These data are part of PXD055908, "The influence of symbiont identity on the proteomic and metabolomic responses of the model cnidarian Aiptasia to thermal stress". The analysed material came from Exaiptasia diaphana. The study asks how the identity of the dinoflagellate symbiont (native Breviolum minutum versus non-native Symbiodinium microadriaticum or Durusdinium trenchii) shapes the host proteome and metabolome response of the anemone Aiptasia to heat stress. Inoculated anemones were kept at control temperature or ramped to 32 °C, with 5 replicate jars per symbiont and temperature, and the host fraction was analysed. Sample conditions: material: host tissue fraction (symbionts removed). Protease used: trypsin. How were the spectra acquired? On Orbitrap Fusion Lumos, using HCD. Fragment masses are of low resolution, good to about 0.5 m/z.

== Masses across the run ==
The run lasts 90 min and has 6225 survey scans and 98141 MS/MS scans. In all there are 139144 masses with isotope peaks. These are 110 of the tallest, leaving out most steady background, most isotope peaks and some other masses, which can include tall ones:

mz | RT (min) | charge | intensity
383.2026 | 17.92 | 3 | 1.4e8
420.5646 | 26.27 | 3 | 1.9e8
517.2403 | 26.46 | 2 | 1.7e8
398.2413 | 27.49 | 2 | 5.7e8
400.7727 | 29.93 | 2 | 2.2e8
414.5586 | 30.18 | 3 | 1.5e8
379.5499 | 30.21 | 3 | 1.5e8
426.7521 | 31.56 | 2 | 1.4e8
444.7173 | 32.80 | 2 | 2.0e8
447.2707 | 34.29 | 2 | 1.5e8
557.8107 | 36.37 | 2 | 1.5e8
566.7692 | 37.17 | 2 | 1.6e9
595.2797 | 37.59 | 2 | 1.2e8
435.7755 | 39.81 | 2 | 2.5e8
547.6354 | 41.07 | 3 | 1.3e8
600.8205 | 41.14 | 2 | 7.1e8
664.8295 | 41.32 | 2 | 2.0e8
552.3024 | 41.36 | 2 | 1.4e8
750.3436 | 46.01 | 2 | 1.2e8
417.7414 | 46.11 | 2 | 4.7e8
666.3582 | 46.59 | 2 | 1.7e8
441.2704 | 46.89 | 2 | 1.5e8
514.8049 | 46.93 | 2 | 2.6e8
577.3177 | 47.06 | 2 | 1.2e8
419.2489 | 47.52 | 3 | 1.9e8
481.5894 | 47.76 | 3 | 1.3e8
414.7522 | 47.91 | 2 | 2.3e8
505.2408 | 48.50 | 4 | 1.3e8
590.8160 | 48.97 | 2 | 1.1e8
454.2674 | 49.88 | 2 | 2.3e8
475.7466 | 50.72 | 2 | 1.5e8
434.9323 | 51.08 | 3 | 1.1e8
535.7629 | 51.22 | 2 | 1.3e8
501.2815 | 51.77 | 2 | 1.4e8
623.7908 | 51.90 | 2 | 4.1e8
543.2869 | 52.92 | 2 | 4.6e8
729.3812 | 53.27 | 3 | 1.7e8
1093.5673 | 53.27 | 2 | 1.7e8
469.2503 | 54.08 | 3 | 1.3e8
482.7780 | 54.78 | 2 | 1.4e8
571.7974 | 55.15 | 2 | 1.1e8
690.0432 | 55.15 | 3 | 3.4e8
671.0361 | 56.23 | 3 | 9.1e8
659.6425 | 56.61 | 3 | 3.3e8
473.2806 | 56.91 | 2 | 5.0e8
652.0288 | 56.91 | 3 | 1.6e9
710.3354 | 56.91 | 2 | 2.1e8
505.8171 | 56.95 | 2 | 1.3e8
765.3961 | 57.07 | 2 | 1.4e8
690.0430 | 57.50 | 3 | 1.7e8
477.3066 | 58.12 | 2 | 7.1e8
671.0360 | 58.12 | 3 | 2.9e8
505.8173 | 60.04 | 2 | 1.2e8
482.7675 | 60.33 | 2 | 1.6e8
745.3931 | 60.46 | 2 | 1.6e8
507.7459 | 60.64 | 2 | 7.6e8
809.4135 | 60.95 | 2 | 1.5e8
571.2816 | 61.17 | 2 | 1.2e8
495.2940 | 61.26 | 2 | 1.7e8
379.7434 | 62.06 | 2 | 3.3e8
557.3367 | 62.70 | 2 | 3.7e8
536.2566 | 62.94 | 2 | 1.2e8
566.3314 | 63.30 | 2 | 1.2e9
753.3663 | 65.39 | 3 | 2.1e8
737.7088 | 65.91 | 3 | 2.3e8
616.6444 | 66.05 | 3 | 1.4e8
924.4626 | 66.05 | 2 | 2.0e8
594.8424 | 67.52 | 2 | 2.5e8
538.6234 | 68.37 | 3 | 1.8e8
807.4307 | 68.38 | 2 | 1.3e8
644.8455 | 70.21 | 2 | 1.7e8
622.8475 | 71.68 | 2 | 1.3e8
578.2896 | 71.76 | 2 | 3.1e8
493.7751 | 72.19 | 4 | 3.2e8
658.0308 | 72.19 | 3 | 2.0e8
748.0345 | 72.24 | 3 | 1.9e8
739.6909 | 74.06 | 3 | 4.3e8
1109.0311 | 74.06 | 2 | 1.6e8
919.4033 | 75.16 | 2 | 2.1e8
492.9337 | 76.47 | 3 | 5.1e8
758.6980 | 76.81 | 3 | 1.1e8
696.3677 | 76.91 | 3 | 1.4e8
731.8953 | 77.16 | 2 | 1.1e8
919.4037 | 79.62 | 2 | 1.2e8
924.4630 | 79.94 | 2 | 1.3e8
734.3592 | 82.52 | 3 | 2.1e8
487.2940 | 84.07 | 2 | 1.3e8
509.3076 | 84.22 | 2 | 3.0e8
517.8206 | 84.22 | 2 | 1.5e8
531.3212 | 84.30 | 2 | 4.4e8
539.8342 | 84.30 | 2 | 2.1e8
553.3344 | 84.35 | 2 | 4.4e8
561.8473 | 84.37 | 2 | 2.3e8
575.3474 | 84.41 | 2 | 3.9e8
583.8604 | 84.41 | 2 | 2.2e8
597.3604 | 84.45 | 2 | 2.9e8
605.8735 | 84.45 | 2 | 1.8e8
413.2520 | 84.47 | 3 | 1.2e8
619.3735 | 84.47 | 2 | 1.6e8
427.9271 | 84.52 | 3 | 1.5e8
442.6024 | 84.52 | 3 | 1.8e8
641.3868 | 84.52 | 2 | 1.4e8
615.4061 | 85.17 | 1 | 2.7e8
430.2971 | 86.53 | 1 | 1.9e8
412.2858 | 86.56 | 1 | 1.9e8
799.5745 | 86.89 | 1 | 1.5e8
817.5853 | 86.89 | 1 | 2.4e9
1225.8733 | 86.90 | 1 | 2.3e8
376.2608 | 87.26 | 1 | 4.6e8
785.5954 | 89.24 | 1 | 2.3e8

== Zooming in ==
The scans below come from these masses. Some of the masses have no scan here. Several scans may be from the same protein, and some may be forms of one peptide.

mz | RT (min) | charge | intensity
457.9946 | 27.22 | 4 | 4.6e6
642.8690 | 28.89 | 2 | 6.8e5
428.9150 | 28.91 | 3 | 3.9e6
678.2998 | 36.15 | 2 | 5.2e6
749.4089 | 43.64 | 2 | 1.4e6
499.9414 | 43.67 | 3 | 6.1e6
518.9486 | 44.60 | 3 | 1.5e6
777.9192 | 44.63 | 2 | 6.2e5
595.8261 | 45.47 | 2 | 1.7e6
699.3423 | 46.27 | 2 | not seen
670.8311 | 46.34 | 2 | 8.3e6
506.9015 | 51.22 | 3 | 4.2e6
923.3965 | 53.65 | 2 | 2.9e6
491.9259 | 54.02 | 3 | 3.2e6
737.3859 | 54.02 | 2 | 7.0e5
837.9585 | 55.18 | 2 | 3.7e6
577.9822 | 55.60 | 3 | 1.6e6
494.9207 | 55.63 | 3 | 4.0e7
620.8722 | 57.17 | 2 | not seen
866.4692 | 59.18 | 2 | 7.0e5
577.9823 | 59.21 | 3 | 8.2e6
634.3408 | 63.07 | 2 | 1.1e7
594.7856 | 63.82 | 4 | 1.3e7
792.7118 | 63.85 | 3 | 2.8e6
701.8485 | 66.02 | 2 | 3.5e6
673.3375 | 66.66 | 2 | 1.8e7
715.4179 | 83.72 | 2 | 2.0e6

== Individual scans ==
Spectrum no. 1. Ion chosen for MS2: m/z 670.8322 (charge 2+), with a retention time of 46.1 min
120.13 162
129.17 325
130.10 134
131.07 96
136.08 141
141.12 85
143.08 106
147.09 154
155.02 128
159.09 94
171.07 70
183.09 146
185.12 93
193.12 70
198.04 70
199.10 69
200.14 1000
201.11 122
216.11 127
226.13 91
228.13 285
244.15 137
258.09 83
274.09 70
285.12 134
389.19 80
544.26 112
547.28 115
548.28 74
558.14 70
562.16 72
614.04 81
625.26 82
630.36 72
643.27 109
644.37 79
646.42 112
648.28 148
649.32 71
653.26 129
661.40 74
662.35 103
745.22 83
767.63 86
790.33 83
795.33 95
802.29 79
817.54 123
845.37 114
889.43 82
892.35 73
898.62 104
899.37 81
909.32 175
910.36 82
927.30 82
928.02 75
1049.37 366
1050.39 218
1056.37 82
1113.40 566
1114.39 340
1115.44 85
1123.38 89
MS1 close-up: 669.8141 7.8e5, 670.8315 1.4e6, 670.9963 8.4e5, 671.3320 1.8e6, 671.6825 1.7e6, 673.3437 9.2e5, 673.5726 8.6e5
Plausible peptides: {"NIGFNM[+15.9949]TGTLEK": "firm, 99%"}
Source protein: Uncharacterized protein (A0A913WUE9)
Assigned peaks:
200.14 a2+
1113.40 y10+
1114.39 y10+ 13C
129.17 y1-H2O+
228.13 b2+
909.32 y8+
120.13 imm F
147.09 y1+
648.28 y6+
285.12 b3+
547.28 y5+
795.33 y7+
258.09 y2-H2O+
1056.37 y9+
910.36 y8+ 13C
614.04 y11++
389.19 y3+
892.35 y8-NH3+
630.36 y6-H2O+
649.32 y6+ 13C

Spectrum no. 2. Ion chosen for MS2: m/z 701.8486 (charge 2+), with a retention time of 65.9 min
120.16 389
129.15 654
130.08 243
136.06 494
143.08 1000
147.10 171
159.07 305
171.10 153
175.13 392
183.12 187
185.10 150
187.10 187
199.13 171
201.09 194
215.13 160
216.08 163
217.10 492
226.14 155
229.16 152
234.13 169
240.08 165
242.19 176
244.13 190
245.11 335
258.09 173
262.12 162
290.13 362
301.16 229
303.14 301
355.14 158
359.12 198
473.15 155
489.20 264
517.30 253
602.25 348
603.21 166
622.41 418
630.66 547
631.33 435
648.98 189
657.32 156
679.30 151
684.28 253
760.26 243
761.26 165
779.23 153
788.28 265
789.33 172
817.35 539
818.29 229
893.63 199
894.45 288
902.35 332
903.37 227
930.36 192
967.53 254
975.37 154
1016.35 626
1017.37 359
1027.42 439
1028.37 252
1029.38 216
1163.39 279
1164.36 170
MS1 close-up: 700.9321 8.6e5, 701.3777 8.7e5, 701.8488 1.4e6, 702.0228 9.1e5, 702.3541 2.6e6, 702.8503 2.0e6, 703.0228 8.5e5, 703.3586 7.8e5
Plausible peptides: {"AAPFNNWLE[+57.0215]GAR": "fair, 75%"}
Source protein: Uncharacterized protein (A0A913WUE9), if the peptide is right
Assigned peaks:
143.08 b2+
1016.35 y8+
630.66 y10++
175.13 y1+
120.16 imm F
1017.37 y8+ 13C
602.25 y5+
902.35 y7+
159.07 imm W
303.14 y3+
1163.39 y9+
788.28 y6+
489.20 y4+
903.37 y7+ 13C
359.12 a4+
789.33 y6+ 13C
1164.36 y9+ 13C
603.21 y5+ 13C
240.08 b3+
473.15 a5+
229.16 y2-NH3+

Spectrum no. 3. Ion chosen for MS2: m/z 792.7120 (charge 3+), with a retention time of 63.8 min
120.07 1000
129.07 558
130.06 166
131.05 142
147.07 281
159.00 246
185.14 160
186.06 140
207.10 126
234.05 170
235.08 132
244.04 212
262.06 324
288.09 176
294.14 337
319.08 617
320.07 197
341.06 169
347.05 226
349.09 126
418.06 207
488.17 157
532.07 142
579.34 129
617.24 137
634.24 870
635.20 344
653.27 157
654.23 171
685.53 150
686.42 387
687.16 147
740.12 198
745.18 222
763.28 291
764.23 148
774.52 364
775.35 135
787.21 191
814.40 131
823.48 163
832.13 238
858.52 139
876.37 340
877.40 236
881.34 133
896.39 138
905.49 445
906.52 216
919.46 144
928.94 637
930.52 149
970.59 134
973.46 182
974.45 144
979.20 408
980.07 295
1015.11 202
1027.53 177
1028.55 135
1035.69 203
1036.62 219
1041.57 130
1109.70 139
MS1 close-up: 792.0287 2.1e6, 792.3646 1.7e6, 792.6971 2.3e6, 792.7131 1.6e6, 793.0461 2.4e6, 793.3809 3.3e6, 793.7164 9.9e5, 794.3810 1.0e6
Plausible peptides: {"ASFNFFDKDENGKLEPNEFK": "firm, 99%"}
Source protein: Uncharacterized protein (A0A913WUE9)
Assigned peaks:
120.07 imm F
634.24 y5+
129.07 y1-H2O+
905.49 y15++
979.20 y16++
774.52 y13++
635.20 y5+ 13C
876.37 y7+
294.14 y2+
763.28 y6+
147.07 y1+
159.00 b2+
832.13 y14++
877.40 y7+ 13C
288.09 b3-H2O+
653.27 y11++ or y16+++
764.23 y6+ 13C
1109.70 y18++
617.24 y5-NH3+
579.34 y10-H2O++

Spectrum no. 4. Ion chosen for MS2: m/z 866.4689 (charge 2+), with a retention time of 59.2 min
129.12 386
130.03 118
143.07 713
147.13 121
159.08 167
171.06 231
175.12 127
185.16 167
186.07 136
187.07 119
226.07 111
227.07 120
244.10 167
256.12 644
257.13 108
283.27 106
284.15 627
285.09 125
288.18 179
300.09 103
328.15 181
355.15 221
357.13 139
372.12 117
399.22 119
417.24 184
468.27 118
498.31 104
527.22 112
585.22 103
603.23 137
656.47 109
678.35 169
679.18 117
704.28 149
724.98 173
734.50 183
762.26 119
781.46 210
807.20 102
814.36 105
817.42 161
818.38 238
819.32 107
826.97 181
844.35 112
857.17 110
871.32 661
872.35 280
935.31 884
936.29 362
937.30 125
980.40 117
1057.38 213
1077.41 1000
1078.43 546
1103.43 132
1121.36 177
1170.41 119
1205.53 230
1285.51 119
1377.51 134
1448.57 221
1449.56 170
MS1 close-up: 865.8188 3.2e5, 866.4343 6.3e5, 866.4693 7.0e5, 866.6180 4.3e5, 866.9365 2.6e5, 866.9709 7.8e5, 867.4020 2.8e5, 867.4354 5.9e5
Plausible peptides: {"[+57.0215]-ILAGDKPYITADELR": "good, 85%"}
Source protein: Uncharacterized protein (A0A913WUE9)
Assigned peaks:
1077.41 y9+
143.07 a1+
256.12 a2+
284.15 b2+
1078.43 y9+ 13C
171.06 b1+
1205.53 y10+
1448.57 y13+
355.15 b3+
781.46 y14++
417.24 y3+
288.18 y2+
724.98 y13++
1449.56 y13+ 13C
817.42 y7+
704.28 y6+
603.23 y5+
1377.51 y12+
175.12 y1+
399.22 y3-H2O+
980.40 y8+
527.22 b5+
585.22 y5-H2O+

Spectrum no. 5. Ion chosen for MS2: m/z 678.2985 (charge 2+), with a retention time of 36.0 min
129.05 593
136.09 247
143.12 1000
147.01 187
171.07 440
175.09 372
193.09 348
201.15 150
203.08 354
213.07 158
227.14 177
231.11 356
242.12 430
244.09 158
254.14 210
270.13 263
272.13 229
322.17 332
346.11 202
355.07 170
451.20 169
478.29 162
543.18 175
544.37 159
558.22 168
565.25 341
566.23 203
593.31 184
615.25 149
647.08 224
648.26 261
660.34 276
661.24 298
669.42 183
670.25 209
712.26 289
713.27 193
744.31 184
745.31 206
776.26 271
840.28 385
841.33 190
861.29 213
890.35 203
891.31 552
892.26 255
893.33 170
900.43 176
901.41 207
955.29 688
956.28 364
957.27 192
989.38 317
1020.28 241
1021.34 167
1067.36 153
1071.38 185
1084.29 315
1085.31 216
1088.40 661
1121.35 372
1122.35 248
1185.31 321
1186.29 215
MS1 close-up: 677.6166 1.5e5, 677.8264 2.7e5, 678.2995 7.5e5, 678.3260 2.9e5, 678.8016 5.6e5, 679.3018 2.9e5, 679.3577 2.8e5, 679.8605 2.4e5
Plausible peptides: {"GITEDQM[+15.9949]NEFR": "firm, 99%"}
Source protein: Uncharacterized protein (A0A913WUE9)
Assigned peaks:
143.12 a2+
955.29 y7+
171.07 b2+
840.28 y6+
175.09 y1+
956.28 y7+ 13C
565.25 y4+
322.17 y2+
1185.31 y9+
1084.29 y8+
712.26 y5+
272.13 b3+
1085.31 y8+ 13C
1186.29 y9+ 13C
254.14 b3-H2O+
841.33 y6+ 13C
593.31 y9++
669.42 precursor-H2O++
451.20 y3+
478.29 y7++
244.09 a3+
1067.36 y8-NH3+

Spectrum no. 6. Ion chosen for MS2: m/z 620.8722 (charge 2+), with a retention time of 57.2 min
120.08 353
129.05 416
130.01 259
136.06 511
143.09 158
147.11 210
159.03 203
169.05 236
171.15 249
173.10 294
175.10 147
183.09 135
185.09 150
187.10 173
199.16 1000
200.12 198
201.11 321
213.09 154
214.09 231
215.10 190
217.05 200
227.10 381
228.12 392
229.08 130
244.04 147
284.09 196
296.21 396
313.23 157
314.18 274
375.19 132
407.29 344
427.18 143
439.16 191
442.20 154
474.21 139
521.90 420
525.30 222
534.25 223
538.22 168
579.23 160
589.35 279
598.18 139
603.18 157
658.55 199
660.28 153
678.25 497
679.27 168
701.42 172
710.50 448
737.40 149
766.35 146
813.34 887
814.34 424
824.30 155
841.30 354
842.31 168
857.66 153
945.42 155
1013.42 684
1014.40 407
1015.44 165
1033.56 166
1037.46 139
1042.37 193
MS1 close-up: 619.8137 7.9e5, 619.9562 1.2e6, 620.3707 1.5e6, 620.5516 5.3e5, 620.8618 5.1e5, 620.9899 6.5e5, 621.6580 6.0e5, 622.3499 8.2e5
Plausible peptides: {"LISLPQNVVEK with an M+1 precursor": "firm, 99%"}
Source protein: PCI domain-containing protein (A0A913WWE7)
Assigned peaks:
199.16 a2+
813.34 y7+
1013.42 y9+
814.34 y7+ 13C
129.05 y1-H2O+
1014.40 y9+ 13C
296.21 b3-H2O+
227.10 b2+
407.29 y7++
314.18 b3+
147.11 y1+
766.35 b7+
427.18 b4+
474.21 y4+
375.19 y3+

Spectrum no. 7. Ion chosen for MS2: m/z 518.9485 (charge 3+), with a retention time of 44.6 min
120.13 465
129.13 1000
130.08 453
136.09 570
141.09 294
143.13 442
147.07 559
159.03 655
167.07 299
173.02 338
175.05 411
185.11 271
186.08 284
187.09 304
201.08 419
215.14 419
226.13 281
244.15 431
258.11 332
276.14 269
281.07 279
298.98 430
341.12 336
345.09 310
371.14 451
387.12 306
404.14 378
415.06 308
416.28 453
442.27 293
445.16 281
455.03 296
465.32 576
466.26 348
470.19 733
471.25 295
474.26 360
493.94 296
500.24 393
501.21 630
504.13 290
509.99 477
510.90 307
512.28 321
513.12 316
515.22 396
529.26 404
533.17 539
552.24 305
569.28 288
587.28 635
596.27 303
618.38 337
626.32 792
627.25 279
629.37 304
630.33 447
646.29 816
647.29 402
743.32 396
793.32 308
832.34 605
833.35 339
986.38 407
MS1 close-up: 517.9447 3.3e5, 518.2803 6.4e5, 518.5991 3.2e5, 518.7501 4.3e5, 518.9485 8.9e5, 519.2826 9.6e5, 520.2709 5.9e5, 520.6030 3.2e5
Plausible peptides: {"[+57.0215]-KANVVGPWIEQEK": "tentative, 60%"}
Source protein: Uncharacterized protein (A0A913WUE9), if the peptide is right
Assigned peaks:
129.13 b2++ or y1-H2O+
646.29 y5+
626.32 b6+
470.19 b4+
159.03 imm W
832.34 y6+
465.32 y7++
147.07 y1+
533.17 y4+
371.14 b3+
986.38 y8+
647.29 y5+ 13C
404.14 y3+
833.35 y6+ 13C
455.03 b8++
493.94 y8++
471.25 b4+ 13C
442.27 a4+
569.28 b5+
186.08 b1+
627.25 b6+ 13C
276.14 y2+

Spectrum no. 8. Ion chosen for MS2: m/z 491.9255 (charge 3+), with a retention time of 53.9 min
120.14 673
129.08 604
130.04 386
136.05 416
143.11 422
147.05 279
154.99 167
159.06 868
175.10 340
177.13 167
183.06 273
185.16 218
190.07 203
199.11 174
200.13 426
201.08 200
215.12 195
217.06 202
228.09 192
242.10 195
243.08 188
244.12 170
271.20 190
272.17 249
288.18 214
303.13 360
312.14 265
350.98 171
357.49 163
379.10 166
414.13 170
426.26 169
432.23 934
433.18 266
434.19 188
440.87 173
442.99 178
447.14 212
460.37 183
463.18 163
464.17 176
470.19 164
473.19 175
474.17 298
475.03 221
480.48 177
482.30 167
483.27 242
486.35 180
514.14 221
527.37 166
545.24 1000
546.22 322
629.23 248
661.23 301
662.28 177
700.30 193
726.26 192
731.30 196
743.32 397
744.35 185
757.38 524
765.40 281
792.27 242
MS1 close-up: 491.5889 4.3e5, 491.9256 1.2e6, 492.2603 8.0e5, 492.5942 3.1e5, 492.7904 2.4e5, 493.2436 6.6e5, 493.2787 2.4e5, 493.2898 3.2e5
Plausible peptides: {"KAAPFNNWLEGAR": "firm, 99%"}
Source protein: Uncharacterized protein (A0A913WUE9)
Assigned peaks:
545.24 y5+
432.23 y4+
159.06 imm W
120.14 imm F
200.13 b2+
136.05 b3++
743.32 b7+
303.13 y3+
175.10 y1+
546.22 y5+ 13C
183.06 b2-NH3+
433.18 y4+ 13C
731.30 y6+
228.09 y2-H2O+
271.20 b3+
744.35 b7+ 13C
480.48 y8++
414.13 y4-H2O+ or y7-H2O++

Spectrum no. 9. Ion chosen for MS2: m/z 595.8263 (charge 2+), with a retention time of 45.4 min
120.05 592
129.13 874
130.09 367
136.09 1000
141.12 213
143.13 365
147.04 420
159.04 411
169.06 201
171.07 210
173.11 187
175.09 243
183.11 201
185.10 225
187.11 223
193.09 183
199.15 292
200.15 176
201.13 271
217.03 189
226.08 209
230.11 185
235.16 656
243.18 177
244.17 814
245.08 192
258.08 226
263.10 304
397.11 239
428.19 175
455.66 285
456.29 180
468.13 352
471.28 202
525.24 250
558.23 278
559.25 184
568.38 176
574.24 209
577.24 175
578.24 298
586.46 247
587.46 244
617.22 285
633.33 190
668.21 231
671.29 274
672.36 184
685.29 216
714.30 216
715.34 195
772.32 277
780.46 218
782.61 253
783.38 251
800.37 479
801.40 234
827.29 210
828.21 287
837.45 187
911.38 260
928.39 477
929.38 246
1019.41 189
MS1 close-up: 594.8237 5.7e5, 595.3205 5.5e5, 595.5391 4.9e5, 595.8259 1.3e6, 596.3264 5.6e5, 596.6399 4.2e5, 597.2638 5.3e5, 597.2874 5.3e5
Plausible peptides: {"VYQELSNIPK": "firm, 99%"}
Source protein: PCI domain-containing protein (A0A913WWE7)
Assigned peaks:
136.09 imm Y
129.13 y1-H2O+
244.17 y2+
235.16 a2+
800.37 y7+
928.39 y8+
147.04 y1+
263.10 b2+
558.23 y5+
671.29 y6+
911.38 y8-NH3+
801.40 y7+ 13C
226.08 y2-H2O+
471.28 y4+
633.33 b5+

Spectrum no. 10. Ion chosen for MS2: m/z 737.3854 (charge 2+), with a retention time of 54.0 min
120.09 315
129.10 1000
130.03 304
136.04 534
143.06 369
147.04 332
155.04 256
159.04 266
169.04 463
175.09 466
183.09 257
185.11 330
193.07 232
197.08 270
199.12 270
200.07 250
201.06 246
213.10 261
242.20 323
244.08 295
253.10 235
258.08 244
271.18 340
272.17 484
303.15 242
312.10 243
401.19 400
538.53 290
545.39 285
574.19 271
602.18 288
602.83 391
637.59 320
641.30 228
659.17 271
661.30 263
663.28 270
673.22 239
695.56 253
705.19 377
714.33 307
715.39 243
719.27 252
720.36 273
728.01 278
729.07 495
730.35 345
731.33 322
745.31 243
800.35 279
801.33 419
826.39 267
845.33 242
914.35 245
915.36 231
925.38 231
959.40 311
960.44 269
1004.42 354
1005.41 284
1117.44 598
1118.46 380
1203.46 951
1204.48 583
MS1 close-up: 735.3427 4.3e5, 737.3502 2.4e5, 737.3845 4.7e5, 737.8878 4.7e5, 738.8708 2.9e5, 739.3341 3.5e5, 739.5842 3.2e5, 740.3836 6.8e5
Same neutral mass as scan 8, at another charge and at about the same time. Recurring here: that scan's b2+, b3+, y1+, y3+, y5+ and y6+.
Plausible peptides: {"KAAPFNNWLEGAR": "firm, 99%"}
Source protein: Uncharacterized protein (A0A913WUE9)
Assigned peaks:
1203.46 y10+
1204.48 y10+ 13C
175.09 y1+
271.18 b3+
731.33 y6+
120.09 imm F
959.40 y8+
602.18 y10++
545.39 y5+
159.04 imm W
183.09 b2-NH3+
200.07 b2+
845.33 y7+
303.15 y3+
673.22 y12++
253.10 b3-H2O+

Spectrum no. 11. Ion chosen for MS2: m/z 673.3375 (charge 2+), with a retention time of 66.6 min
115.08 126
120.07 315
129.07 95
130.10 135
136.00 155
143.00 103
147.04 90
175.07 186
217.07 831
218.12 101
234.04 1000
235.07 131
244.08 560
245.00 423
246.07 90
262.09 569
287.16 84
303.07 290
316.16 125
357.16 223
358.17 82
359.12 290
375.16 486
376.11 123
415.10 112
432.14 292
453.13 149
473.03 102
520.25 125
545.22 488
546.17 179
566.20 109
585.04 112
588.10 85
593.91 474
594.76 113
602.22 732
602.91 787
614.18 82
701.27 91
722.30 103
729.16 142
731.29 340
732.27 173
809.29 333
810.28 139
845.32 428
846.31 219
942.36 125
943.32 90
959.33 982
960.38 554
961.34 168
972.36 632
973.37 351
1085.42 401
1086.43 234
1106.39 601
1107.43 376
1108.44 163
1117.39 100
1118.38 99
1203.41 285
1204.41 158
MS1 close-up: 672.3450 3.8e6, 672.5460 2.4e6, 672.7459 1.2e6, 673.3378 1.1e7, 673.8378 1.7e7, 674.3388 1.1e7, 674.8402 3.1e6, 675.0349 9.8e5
Relative to scan 8, this peptide measures about 128.09 Da lighter. The peaks in common include that scan's y1+, y3+, y4+, y5+ and y6+. Shifted by that mass: scan 8's b3+ to 143.00 (b2+ here).
Plausible peptides: {"AAPFNNWLEGAR": "firm, 99%"}
Source protein: Uncharacterized protein (A0A913WUE9)
Assigned peaks:
959.33 y8+
602.22 y10++
1106.39 y9+
960.38 y8+ 13C
545.22 y5+
845.32 y7+
1107.43 y9+ 13C
731.29 y6+
120.07 imm F
432.14 y4+
359.12 a4+
303.07 y3+
1203.41 y10+
846.31 y7+ 13C
175.07 y1+
546.17 y5+ 13C
732.27 y6+ 13C
1204.41 y10+ 13C
115.08 a2+
942.36 y8-NH3+
415.10 y4-NH3+
143.00 b2+
246.07 y2+
943.32 y8-NH3+ 13C

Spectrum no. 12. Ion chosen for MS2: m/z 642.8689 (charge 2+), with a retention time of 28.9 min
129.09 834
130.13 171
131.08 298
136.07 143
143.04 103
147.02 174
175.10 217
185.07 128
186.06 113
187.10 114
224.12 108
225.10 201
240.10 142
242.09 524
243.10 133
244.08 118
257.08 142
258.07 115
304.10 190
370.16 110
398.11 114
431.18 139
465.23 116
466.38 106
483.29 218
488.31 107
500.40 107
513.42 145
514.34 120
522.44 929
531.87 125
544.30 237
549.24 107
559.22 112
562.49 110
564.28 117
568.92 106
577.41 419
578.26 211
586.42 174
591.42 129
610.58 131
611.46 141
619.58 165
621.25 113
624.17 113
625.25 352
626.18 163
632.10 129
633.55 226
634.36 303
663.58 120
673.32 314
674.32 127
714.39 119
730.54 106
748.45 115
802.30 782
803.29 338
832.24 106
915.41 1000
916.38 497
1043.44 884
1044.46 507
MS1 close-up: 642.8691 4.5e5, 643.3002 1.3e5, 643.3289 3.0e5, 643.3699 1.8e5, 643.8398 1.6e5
Plausible peptides: {"LQKLEEIQQR": "firm, 99%"}
Source protein: Uncharacterized protein (A0A913WUE9)
Assigned peaks:
915.41 y7+
522.44 y8++
1043.44 y8+
802.30 y6+
242.09 b2+
1044.46 y8+ 13C
916.38 y7+ 13C
803.29 y6+ 13C
673.32 y5+
634.36 precursor-H2O++
544.30 y4+
483.29 b4+
175.10 y1+
225.10 b2-NH3+
586.42 y9++
431.18 y3+
674.32 y5+ 13C
465.23 b4-H2O+
370.16 b3+
224.12 b2-H2O+

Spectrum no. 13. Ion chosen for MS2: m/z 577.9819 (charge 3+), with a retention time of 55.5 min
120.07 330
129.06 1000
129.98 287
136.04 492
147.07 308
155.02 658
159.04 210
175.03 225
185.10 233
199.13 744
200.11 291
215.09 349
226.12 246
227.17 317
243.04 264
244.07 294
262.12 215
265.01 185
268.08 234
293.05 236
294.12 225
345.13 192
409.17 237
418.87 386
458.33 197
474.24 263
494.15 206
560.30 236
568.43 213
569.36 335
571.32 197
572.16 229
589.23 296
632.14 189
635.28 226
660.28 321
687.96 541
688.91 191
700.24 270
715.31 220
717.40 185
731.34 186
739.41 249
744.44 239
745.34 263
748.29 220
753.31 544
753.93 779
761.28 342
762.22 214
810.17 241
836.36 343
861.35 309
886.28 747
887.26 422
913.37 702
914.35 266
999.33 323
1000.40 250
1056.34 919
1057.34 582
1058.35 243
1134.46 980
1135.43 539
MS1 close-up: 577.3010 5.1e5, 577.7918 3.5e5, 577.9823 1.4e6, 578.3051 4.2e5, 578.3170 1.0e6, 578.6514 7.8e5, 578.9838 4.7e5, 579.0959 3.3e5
Plausible peptides: {"ILAGDKPYITADE[+57.0215]LR": "tentative, 60%", "ILAGDKPYITAD[+57.0215]ELR": "speculative, 5%"}
Source protein: Uncharacterized protein (A0A913WUE9), if the peptide is right
Assigned peaks (first sequence):
1134.46 y9+
199.13 a2+
753.31 y13++
1135.43 y9+ 13C
136.04 imm Y
761.28 y6+
660.28 y5+
227.17 b2+
589.23 y4+
474.24 y3+
810.17 y14++
744.44 y13-H2O++ or y6-NH3+
175.03 y1+
762.22 y6+ 13C
571.32 y4-H2O+
632.14 y10++

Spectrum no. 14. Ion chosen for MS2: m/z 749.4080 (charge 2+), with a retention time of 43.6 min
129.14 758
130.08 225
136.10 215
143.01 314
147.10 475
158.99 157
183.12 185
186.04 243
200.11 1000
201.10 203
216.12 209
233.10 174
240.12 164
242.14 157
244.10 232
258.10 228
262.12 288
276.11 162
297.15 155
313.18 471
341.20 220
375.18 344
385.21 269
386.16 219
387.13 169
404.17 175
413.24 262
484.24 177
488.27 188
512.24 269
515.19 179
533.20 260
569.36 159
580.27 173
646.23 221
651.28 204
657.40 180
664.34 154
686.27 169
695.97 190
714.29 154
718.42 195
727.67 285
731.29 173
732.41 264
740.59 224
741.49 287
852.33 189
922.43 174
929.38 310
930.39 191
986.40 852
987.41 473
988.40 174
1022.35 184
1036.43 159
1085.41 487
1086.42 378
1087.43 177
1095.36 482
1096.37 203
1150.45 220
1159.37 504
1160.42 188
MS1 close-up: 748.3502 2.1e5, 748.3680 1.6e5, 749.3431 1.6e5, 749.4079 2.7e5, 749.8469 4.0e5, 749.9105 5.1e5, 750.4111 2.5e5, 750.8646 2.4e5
Plausible peptides: {"KANVVGPWIEQEK": "firm, 99%"}
Source protein: Uncharacterized protein (A0A913WUE9)
Assigned peaks:
200.11 b2+
986.40 y8+
1085.41 y9+
147.10 y1+
987.41 y8+ 13C
1086.42 y9+ 13C
929.38 y7+
385.21 a4+
512.24 b5+
413.24 b4+
533.20 y4+
258.10 y2-H2O+
740.59 precursor-H2O++
646.23 y5+
930.39 y7+ 13C
852.33 b8+
183.12 b2-NH3+
515.19 y4-H2O+
484.24 a5+
404.17 y3+
276.11 y2+
569.36 b6+
158.99 imm W
297.15 b3-NH3+

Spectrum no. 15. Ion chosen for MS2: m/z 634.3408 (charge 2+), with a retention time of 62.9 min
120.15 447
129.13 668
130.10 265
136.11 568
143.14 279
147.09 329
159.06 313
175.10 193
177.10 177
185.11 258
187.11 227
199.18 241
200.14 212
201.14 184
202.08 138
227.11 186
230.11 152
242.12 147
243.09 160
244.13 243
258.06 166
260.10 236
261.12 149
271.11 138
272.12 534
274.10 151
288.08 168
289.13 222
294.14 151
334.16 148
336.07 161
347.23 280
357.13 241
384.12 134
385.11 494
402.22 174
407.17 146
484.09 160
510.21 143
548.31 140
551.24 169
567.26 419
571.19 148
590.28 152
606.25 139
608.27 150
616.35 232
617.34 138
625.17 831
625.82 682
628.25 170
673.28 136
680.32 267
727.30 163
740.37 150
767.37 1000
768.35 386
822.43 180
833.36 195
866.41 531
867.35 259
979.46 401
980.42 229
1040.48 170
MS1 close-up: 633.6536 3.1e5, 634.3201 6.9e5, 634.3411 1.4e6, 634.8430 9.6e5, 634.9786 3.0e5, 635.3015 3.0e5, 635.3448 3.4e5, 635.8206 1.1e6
Plausible peptides: {"QC[+57.0215]LVSLGYSLK": "firm, 99%"}
Source protein: Uncharacterized protein (A0A913WUE9)
Assigned peaks:
767.37 y7+
625.17 precursor-H2O++
129.13 y1-H2O+
136.11 imm Y
866.41 y8+
385.11 b3-NH3+
567.26 y5+
979.46 y9+
768.35 y7+ 13C
147.09 y1+
347.23 y3+
680.32 y6+
867.35 y8+ 13C
260.10 y2+
980.42 y9+ 13C
289.13 b2+
402.22 b3+
243.09 y2-NH3+
484.09 b4-NH3+
740.37 b7-H2O+
571.19 b5-NH3+
242.12 y2-H2O+
510.21 y4+
271.11 b2-H2O+
673.28 a6+
384.12 b3-H2O+

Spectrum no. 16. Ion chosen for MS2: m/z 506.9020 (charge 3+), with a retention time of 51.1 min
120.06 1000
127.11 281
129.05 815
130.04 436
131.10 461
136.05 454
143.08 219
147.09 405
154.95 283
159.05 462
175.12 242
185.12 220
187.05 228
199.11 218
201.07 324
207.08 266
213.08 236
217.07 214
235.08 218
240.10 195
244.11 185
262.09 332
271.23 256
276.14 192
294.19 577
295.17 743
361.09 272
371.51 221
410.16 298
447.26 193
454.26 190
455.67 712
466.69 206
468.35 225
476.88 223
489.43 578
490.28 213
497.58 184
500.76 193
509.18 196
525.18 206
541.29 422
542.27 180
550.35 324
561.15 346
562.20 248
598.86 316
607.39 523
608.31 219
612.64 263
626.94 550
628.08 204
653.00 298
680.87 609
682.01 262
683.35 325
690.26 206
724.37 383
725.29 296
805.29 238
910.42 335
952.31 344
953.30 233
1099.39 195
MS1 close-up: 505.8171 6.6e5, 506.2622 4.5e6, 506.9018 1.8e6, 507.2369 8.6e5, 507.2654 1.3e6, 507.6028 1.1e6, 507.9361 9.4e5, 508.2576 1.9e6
Against scan 3, this peptide measures about 857.43 Da lighter. Shared peaks include scan 3's b2+ and y1+. Shifted by that mass, divided by the ion's charge: scan 3's y15++ to 476.88 (y8++ here), y16++ to 550.35 (y9++ here), y18++ to 680.87 (y11++ here).
Plausible peptides: {"ASFNFFDKDENGK": "firm, 99%"}
Source protein: Uncharacterized protein (A0A913WUE9)
Assigned peaks:
120.06 imm F
129.05 y1-H2O+
680.87 y11++
607.39 y10++
159.05 b2+
131.10 a2+
147.09 y1+
724.37 y12++
952.31 y8+
550.35 y9++
805.29 y7+
953.30 y8+ 13C
187.05 y2-NH3+
476.88 y8++
690.26 y6+
1099.39 y9+
447.26 y4+

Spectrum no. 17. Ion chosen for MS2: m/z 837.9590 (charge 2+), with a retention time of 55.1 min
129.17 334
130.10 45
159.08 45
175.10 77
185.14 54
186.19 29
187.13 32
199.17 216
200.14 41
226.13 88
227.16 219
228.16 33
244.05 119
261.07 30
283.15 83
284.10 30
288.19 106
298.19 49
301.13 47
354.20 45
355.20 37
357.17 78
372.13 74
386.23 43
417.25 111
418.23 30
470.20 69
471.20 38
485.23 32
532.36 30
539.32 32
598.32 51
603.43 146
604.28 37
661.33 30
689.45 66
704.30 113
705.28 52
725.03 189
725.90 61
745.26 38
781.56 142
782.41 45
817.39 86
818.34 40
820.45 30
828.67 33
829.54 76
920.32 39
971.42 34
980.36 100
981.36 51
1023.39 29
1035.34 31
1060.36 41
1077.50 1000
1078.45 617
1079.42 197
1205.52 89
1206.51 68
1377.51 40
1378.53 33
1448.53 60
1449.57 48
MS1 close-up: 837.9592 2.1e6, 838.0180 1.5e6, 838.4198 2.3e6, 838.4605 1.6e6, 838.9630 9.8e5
Relative to scan 4, the neutral mass is about 57.02 Da lighter. The peaks in common include that scan's y3+, y6+, y7+, y8+, y9+, y10+, y13++ and y14++. Shifted by that mass: scan 4's b2+ to 227.16, b3+ to 298.19, b5+ to 470.20.
Plausible peptides: {"ILAGDKPYITADELR": "firm, 99%"}
Source protein: Uncharacterized protein (A0A913WUE9)
Assigned peaks:
1077.50 y9+
1078.45 y9+ 13C
227.16 b2+
199.17 a2+
725.03 y13++
603.43 y10++ or y5+
781.56 y14++
704.30 y6+
417.25 y3+
288.19 y2+
980.36 y8+
1205.52 y10+
817.39 y7+
175.10 y1+
470.20 b5+
1206.51 y10+ 13C
689.45 y12++
705.28 y6+ 13C
598.32 b6+
981.36 y8+ 13C
298.19 b3+
818.34 y7+ 13C
355.20 b4+
971.42 b9+
539.32 y9++
532.36 y4+
418.23 y3+ 13C

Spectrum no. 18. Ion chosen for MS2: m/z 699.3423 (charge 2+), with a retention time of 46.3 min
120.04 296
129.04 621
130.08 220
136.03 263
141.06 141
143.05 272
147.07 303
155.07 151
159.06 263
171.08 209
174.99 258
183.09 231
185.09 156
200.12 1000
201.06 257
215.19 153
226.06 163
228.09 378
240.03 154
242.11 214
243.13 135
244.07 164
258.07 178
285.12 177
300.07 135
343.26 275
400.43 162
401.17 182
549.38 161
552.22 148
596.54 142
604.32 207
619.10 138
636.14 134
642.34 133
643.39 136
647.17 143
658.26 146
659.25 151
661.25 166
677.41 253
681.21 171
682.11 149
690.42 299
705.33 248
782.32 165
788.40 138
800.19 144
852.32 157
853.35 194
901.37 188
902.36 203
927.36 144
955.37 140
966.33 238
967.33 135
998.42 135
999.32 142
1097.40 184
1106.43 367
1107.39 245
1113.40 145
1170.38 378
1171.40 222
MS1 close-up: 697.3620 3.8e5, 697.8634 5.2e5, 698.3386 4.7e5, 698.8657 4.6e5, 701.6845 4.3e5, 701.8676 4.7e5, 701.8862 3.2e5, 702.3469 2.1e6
Plausible peptides: {"NIGFNM[+15.9949]TGTLE[+57.0215]K": "tentative, 50%"}
Source protein: Uncharacterized protein (A0A913WUE9), if the peptide is right
Assigned peaks:
200.12 a2+
129.04 y1-H2O+
228.09 b2+
1170.38 y10+
147.07 y1+
690.42 precursor-H2O++
120.04 imm F
705.33 y6+
966.33 y8+
1171.40 y10+ 13C
604.32 y5+
285.12 b3+
852.32 y7+
1113.40 y9+
967.33 y8+ 13C
642.34 y11++

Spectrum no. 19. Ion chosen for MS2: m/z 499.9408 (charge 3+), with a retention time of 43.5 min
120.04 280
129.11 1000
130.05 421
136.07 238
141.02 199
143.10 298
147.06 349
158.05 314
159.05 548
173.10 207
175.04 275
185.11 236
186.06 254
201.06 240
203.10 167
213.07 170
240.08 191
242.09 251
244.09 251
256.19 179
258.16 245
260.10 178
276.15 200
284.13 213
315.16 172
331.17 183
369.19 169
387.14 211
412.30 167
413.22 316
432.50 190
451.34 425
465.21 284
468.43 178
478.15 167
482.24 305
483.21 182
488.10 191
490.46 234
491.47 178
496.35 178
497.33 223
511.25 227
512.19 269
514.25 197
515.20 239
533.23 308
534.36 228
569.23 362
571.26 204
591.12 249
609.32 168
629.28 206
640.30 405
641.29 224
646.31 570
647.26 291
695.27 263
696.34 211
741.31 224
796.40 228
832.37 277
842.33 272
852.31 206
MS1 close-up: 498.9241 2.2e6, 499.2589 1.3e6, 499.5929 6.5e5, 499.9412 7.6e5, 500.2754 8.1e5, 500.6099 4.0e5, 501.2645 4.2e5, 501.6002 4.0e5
Same neutral mass as scan 14, in a different charge state and at about the same time. The peaks in common include that scan's b4+, b5+, b6+, y1+, y2+, y4+ and y5+.
Plausible peptides: {"KANVVGPWIEQEK": "firm, 99%"}
Source protein: Uncharacterized protein (A0A913WUE9)
Assigned peaks:
129.11 y1-H2O+
646.31 y5+
159.05 imm W
569.23 b6+
147.06 y1+
413.22 b4+
158.05 b3++
533.23 y4+
647.26 y5+ 13C
465.21 y7++
832.37 y6+
512.19 b5+
515.20 y4-H2O+
387.14 y3-NH3+
629.28 y5-NH3+
276.15 y2+

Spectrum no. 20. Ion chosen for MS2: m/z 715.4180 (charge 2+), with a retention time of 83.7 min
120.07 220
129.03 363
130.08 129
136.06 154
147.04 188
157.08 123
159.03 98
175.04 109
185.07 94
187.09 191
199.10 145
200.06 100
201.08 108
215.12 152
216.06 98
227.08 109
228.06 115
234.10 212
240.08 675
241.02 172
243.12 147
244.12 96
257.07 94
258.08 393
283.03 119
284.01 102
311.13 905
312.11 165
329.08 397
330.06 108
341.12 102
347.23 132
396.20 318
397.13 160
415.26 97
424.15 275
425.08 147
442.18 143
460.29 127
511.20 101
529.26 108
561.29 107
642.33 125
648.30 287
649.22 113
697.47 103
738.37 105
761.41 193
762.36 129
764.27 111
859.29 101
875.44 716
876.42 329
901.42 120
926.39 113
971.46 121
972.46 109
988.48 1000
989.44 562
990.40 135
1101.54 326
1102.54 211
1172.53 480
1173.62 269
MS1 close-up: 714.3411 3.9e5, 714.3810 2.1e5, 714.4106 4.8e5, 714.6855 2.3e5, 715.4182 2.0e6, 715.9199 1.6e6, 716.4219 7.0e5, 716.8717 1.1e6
Plausible peptides: {"EQAILNLSTLLSK": "firm, 99%"}
Source protein: PCI domain-containing protein (A0A913WWE7)
Assigned peaks:
988.48 y9+
311.13 b3-H2O+
875.44 y8+
240.08 b2-H2O+
989.44 y9+ 13C
1172.53 y11+
329.08 b3+
258.08 b2+
129.03 y1-H2O+
876.42 y8+ 13C
1101.54 y10+
648.30 y6+
424.15 b4-H2O+
1173.62 y11+ 13C
234.10 y2+
1102.54 y10+ 13C
761.41 y7+
147.04 y1+
442.18 b4+
347.23 y3+
460.29 y4+
649.22 y6+ 13C
764.27 b7-H2O+
561.29 y5+

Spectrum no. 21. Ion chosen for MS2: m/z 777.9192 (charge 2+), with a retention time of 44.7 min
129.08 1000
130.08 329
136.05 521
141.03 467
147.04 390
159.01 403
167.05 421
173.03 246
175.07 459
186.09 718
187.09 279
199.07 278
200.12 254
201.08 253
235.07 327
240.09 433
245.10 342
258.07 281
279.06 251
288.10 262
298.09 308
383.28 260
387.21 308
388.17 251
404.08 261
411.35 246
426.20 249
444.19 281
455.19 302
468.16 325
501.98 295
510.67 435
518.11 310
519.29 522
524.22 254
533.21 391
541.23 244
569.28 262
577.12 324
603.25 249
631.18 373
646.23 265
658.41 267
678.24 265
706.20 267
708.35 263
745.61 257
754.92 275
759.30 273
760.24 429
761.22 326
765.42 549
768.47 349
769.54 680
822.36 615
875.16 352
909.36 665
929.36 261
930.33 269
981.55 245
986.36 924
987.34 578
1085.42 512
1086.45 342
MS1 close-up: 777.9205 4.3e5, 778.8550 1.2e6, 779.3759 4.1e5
Plausible peptides: no confident match

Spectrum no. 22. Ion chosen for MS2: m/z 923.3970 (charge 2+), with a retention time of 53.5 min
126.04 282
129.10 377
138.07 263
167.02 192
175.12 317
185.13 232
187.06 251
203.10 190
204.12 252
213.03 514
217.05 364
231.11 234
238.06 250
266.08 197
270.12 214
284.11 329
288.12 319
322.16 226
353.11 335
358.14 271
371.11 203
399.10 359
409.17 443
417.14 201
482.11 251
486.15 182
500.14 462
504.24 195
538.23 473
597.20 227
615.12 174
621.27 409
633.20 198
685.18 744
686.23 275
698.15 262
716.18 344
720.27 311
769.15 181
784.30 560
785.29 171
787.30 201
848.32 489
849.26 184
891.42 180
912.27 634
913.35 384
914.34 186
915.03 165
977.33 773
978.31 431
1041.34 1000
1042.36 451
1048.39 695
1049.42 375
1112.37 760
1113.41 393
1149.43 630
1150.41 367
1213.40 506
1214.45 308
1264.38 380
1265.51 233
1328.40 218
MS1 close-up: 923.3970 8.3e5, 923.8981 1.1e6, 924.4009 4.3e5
Plausible peptides: {"ETADTDTAEQVM[+15.9949]ESFR": "firm, 99%"}
Source protein: Uncharacterized protein (A0A913WUE9)
Assigned peaks:
1041.34 y8+
1112.37 y9+
685.18 y5+
912.27 y7+
784.30 y6+
213.03 b2-H2O+
1213.40 y10+
538.23 y4+
500.14 b5-H2O+
1042.36 y8+ 13C
409.17 y3+
1113.41 y9+ 13C
913.35 y7+ 13C
399.10 b4-H2O+
716.18 b7-H2O+
284.11 b3-H2O+
175.12 y1+
1214.45 y10+ 13C
686.23 y5+ 13C
231.11 b2+
322.16 y2+
1328.40 y11+
787.30 b8-H2O+
417.14 b4+
633.20 b6+
203.10 a2+
615.12 b6-H2O+
785.29 y6+ 13C

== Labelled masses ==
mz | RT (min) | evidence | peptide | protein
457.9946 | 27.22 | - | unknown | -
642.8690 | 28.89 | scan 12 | LQKLEEIQQR | Uncharacterized protein (A0A913WUE9)
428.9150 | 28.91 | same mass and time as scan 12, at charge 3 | LQKLEEIQQR | Uncharacterized protein (A0A913WUE9)
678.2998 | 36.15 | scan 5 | GITEDQM[+15.9949]NEFR | Uncharacterized protein (A0A913WUE9)
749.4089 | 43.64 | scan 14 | KANVVGPWIEQEK | Uncharacterized protein (A0A913WUE9)
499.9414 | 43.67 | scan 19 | KANVVGPWIEQEK | Uncharacterized protein (A0A913WUE9)
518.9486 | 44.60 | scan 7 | [+57.0215]-KANVVGPWIEQEK (uncertain) | Uncharacterized protein (A0A913WUE9), if the peptide is right
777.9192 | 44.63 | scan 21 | unknown | -
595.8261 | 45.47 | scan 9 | VYQELSNIPK | PCI domain-containing protein (A0A913WWE7)
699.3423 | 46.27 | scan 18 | NIGFNM[+15.9949]TGTLE[+57.0215]K (only a guess) | Uncharacterized protein (A0A913WUE9), if the peptide is right
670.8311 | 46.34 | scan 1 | NIGFNM[+15.9949]TGTLEK | Uncharacterized protein (A0A913WUE9)
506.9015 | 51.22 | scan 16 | ASFNFFDKDENGK | Uncharacterized protein (A0A913WUE9)
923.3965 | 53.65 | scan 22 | ETADTDTAEQVM[+15.9949]ESFR | Uncharacterized protein (A0A913WUE9)
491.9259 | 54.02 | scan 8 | KAAPFNNWLEGAR | Uncharacterized protein (A0A913WUE9)
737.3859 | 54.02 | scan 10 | KAAPFNNWLEGAR | Uncharacterized protein (A0A913WUE9)
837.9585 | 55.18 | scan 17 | ILAGDKPYITADELR | Uncharacterized protein (A0A913WUE9)
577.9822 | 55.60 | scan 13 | ILAGDKPYITADE[+57.0215]LR (uncertain) | Uncharacterized protein (A0A913WUE9), if the peptide is right
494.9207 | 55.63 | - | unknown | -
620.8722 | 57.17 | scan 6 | LISLPQNVVEK with an M+1 precursor | PCI domain-containing protein (A0A913WWE7)
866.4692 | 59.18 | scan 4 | [+57.0215]-ILAGDKPYITADELR | Uncharacterized protein (A0A913WUE9)
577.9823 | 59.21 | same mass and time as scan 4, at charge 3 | [+57.0215]-ILAGDKPYITADELR | Uncharacterized protein (A0A913WUE9)
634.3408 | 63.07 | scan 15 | QC[+57.0215]LVSLGYSLK | Uncharacterized protein (A0A913WUE9)
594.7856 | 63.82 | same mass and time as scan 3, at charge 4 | ASFNFFDKDENGKLEPNEFK | Uncharacterized protein (A0A913WUE9)
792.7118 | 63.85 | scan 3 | ASFNFFDKDENGKLEPNEFK | Uncharacterized protein (A0A913WUE9)
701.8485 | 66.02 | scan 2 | AAPFNNWLE[+57.0215]GAR (uncertain) | Uncharacterized protein (A0A913WUE9), if the peptide is right
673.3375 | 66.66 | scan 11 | AAPFNNWLEGAR | Uncharacterized protein (A0A913WUE9)
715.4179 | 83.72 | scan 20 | EQAILNLSTLLSK | PCI domain-containing protein (A0A913WWE7)

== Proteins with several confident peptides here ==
- Scans 1, 3, 4, 5, 8, 10, 11, 12, 14, 15, 16, 17, 19 and 22: 11 peptides of Uncharacterized protein (A0A913WUE9). These scans cover residues 490-499, 513-525, 627-639, 644-655, 731-772 and 808-838 of its 881 residues. Scans 2, 7, 13 and 18 may belong here too.
- Scans 6, 9 and 20: 3 peptides of PCI domain-containing protein (A0A913WWE7). These scans cover residues 55-67, 184-193 and 360-370 of its 429 residues.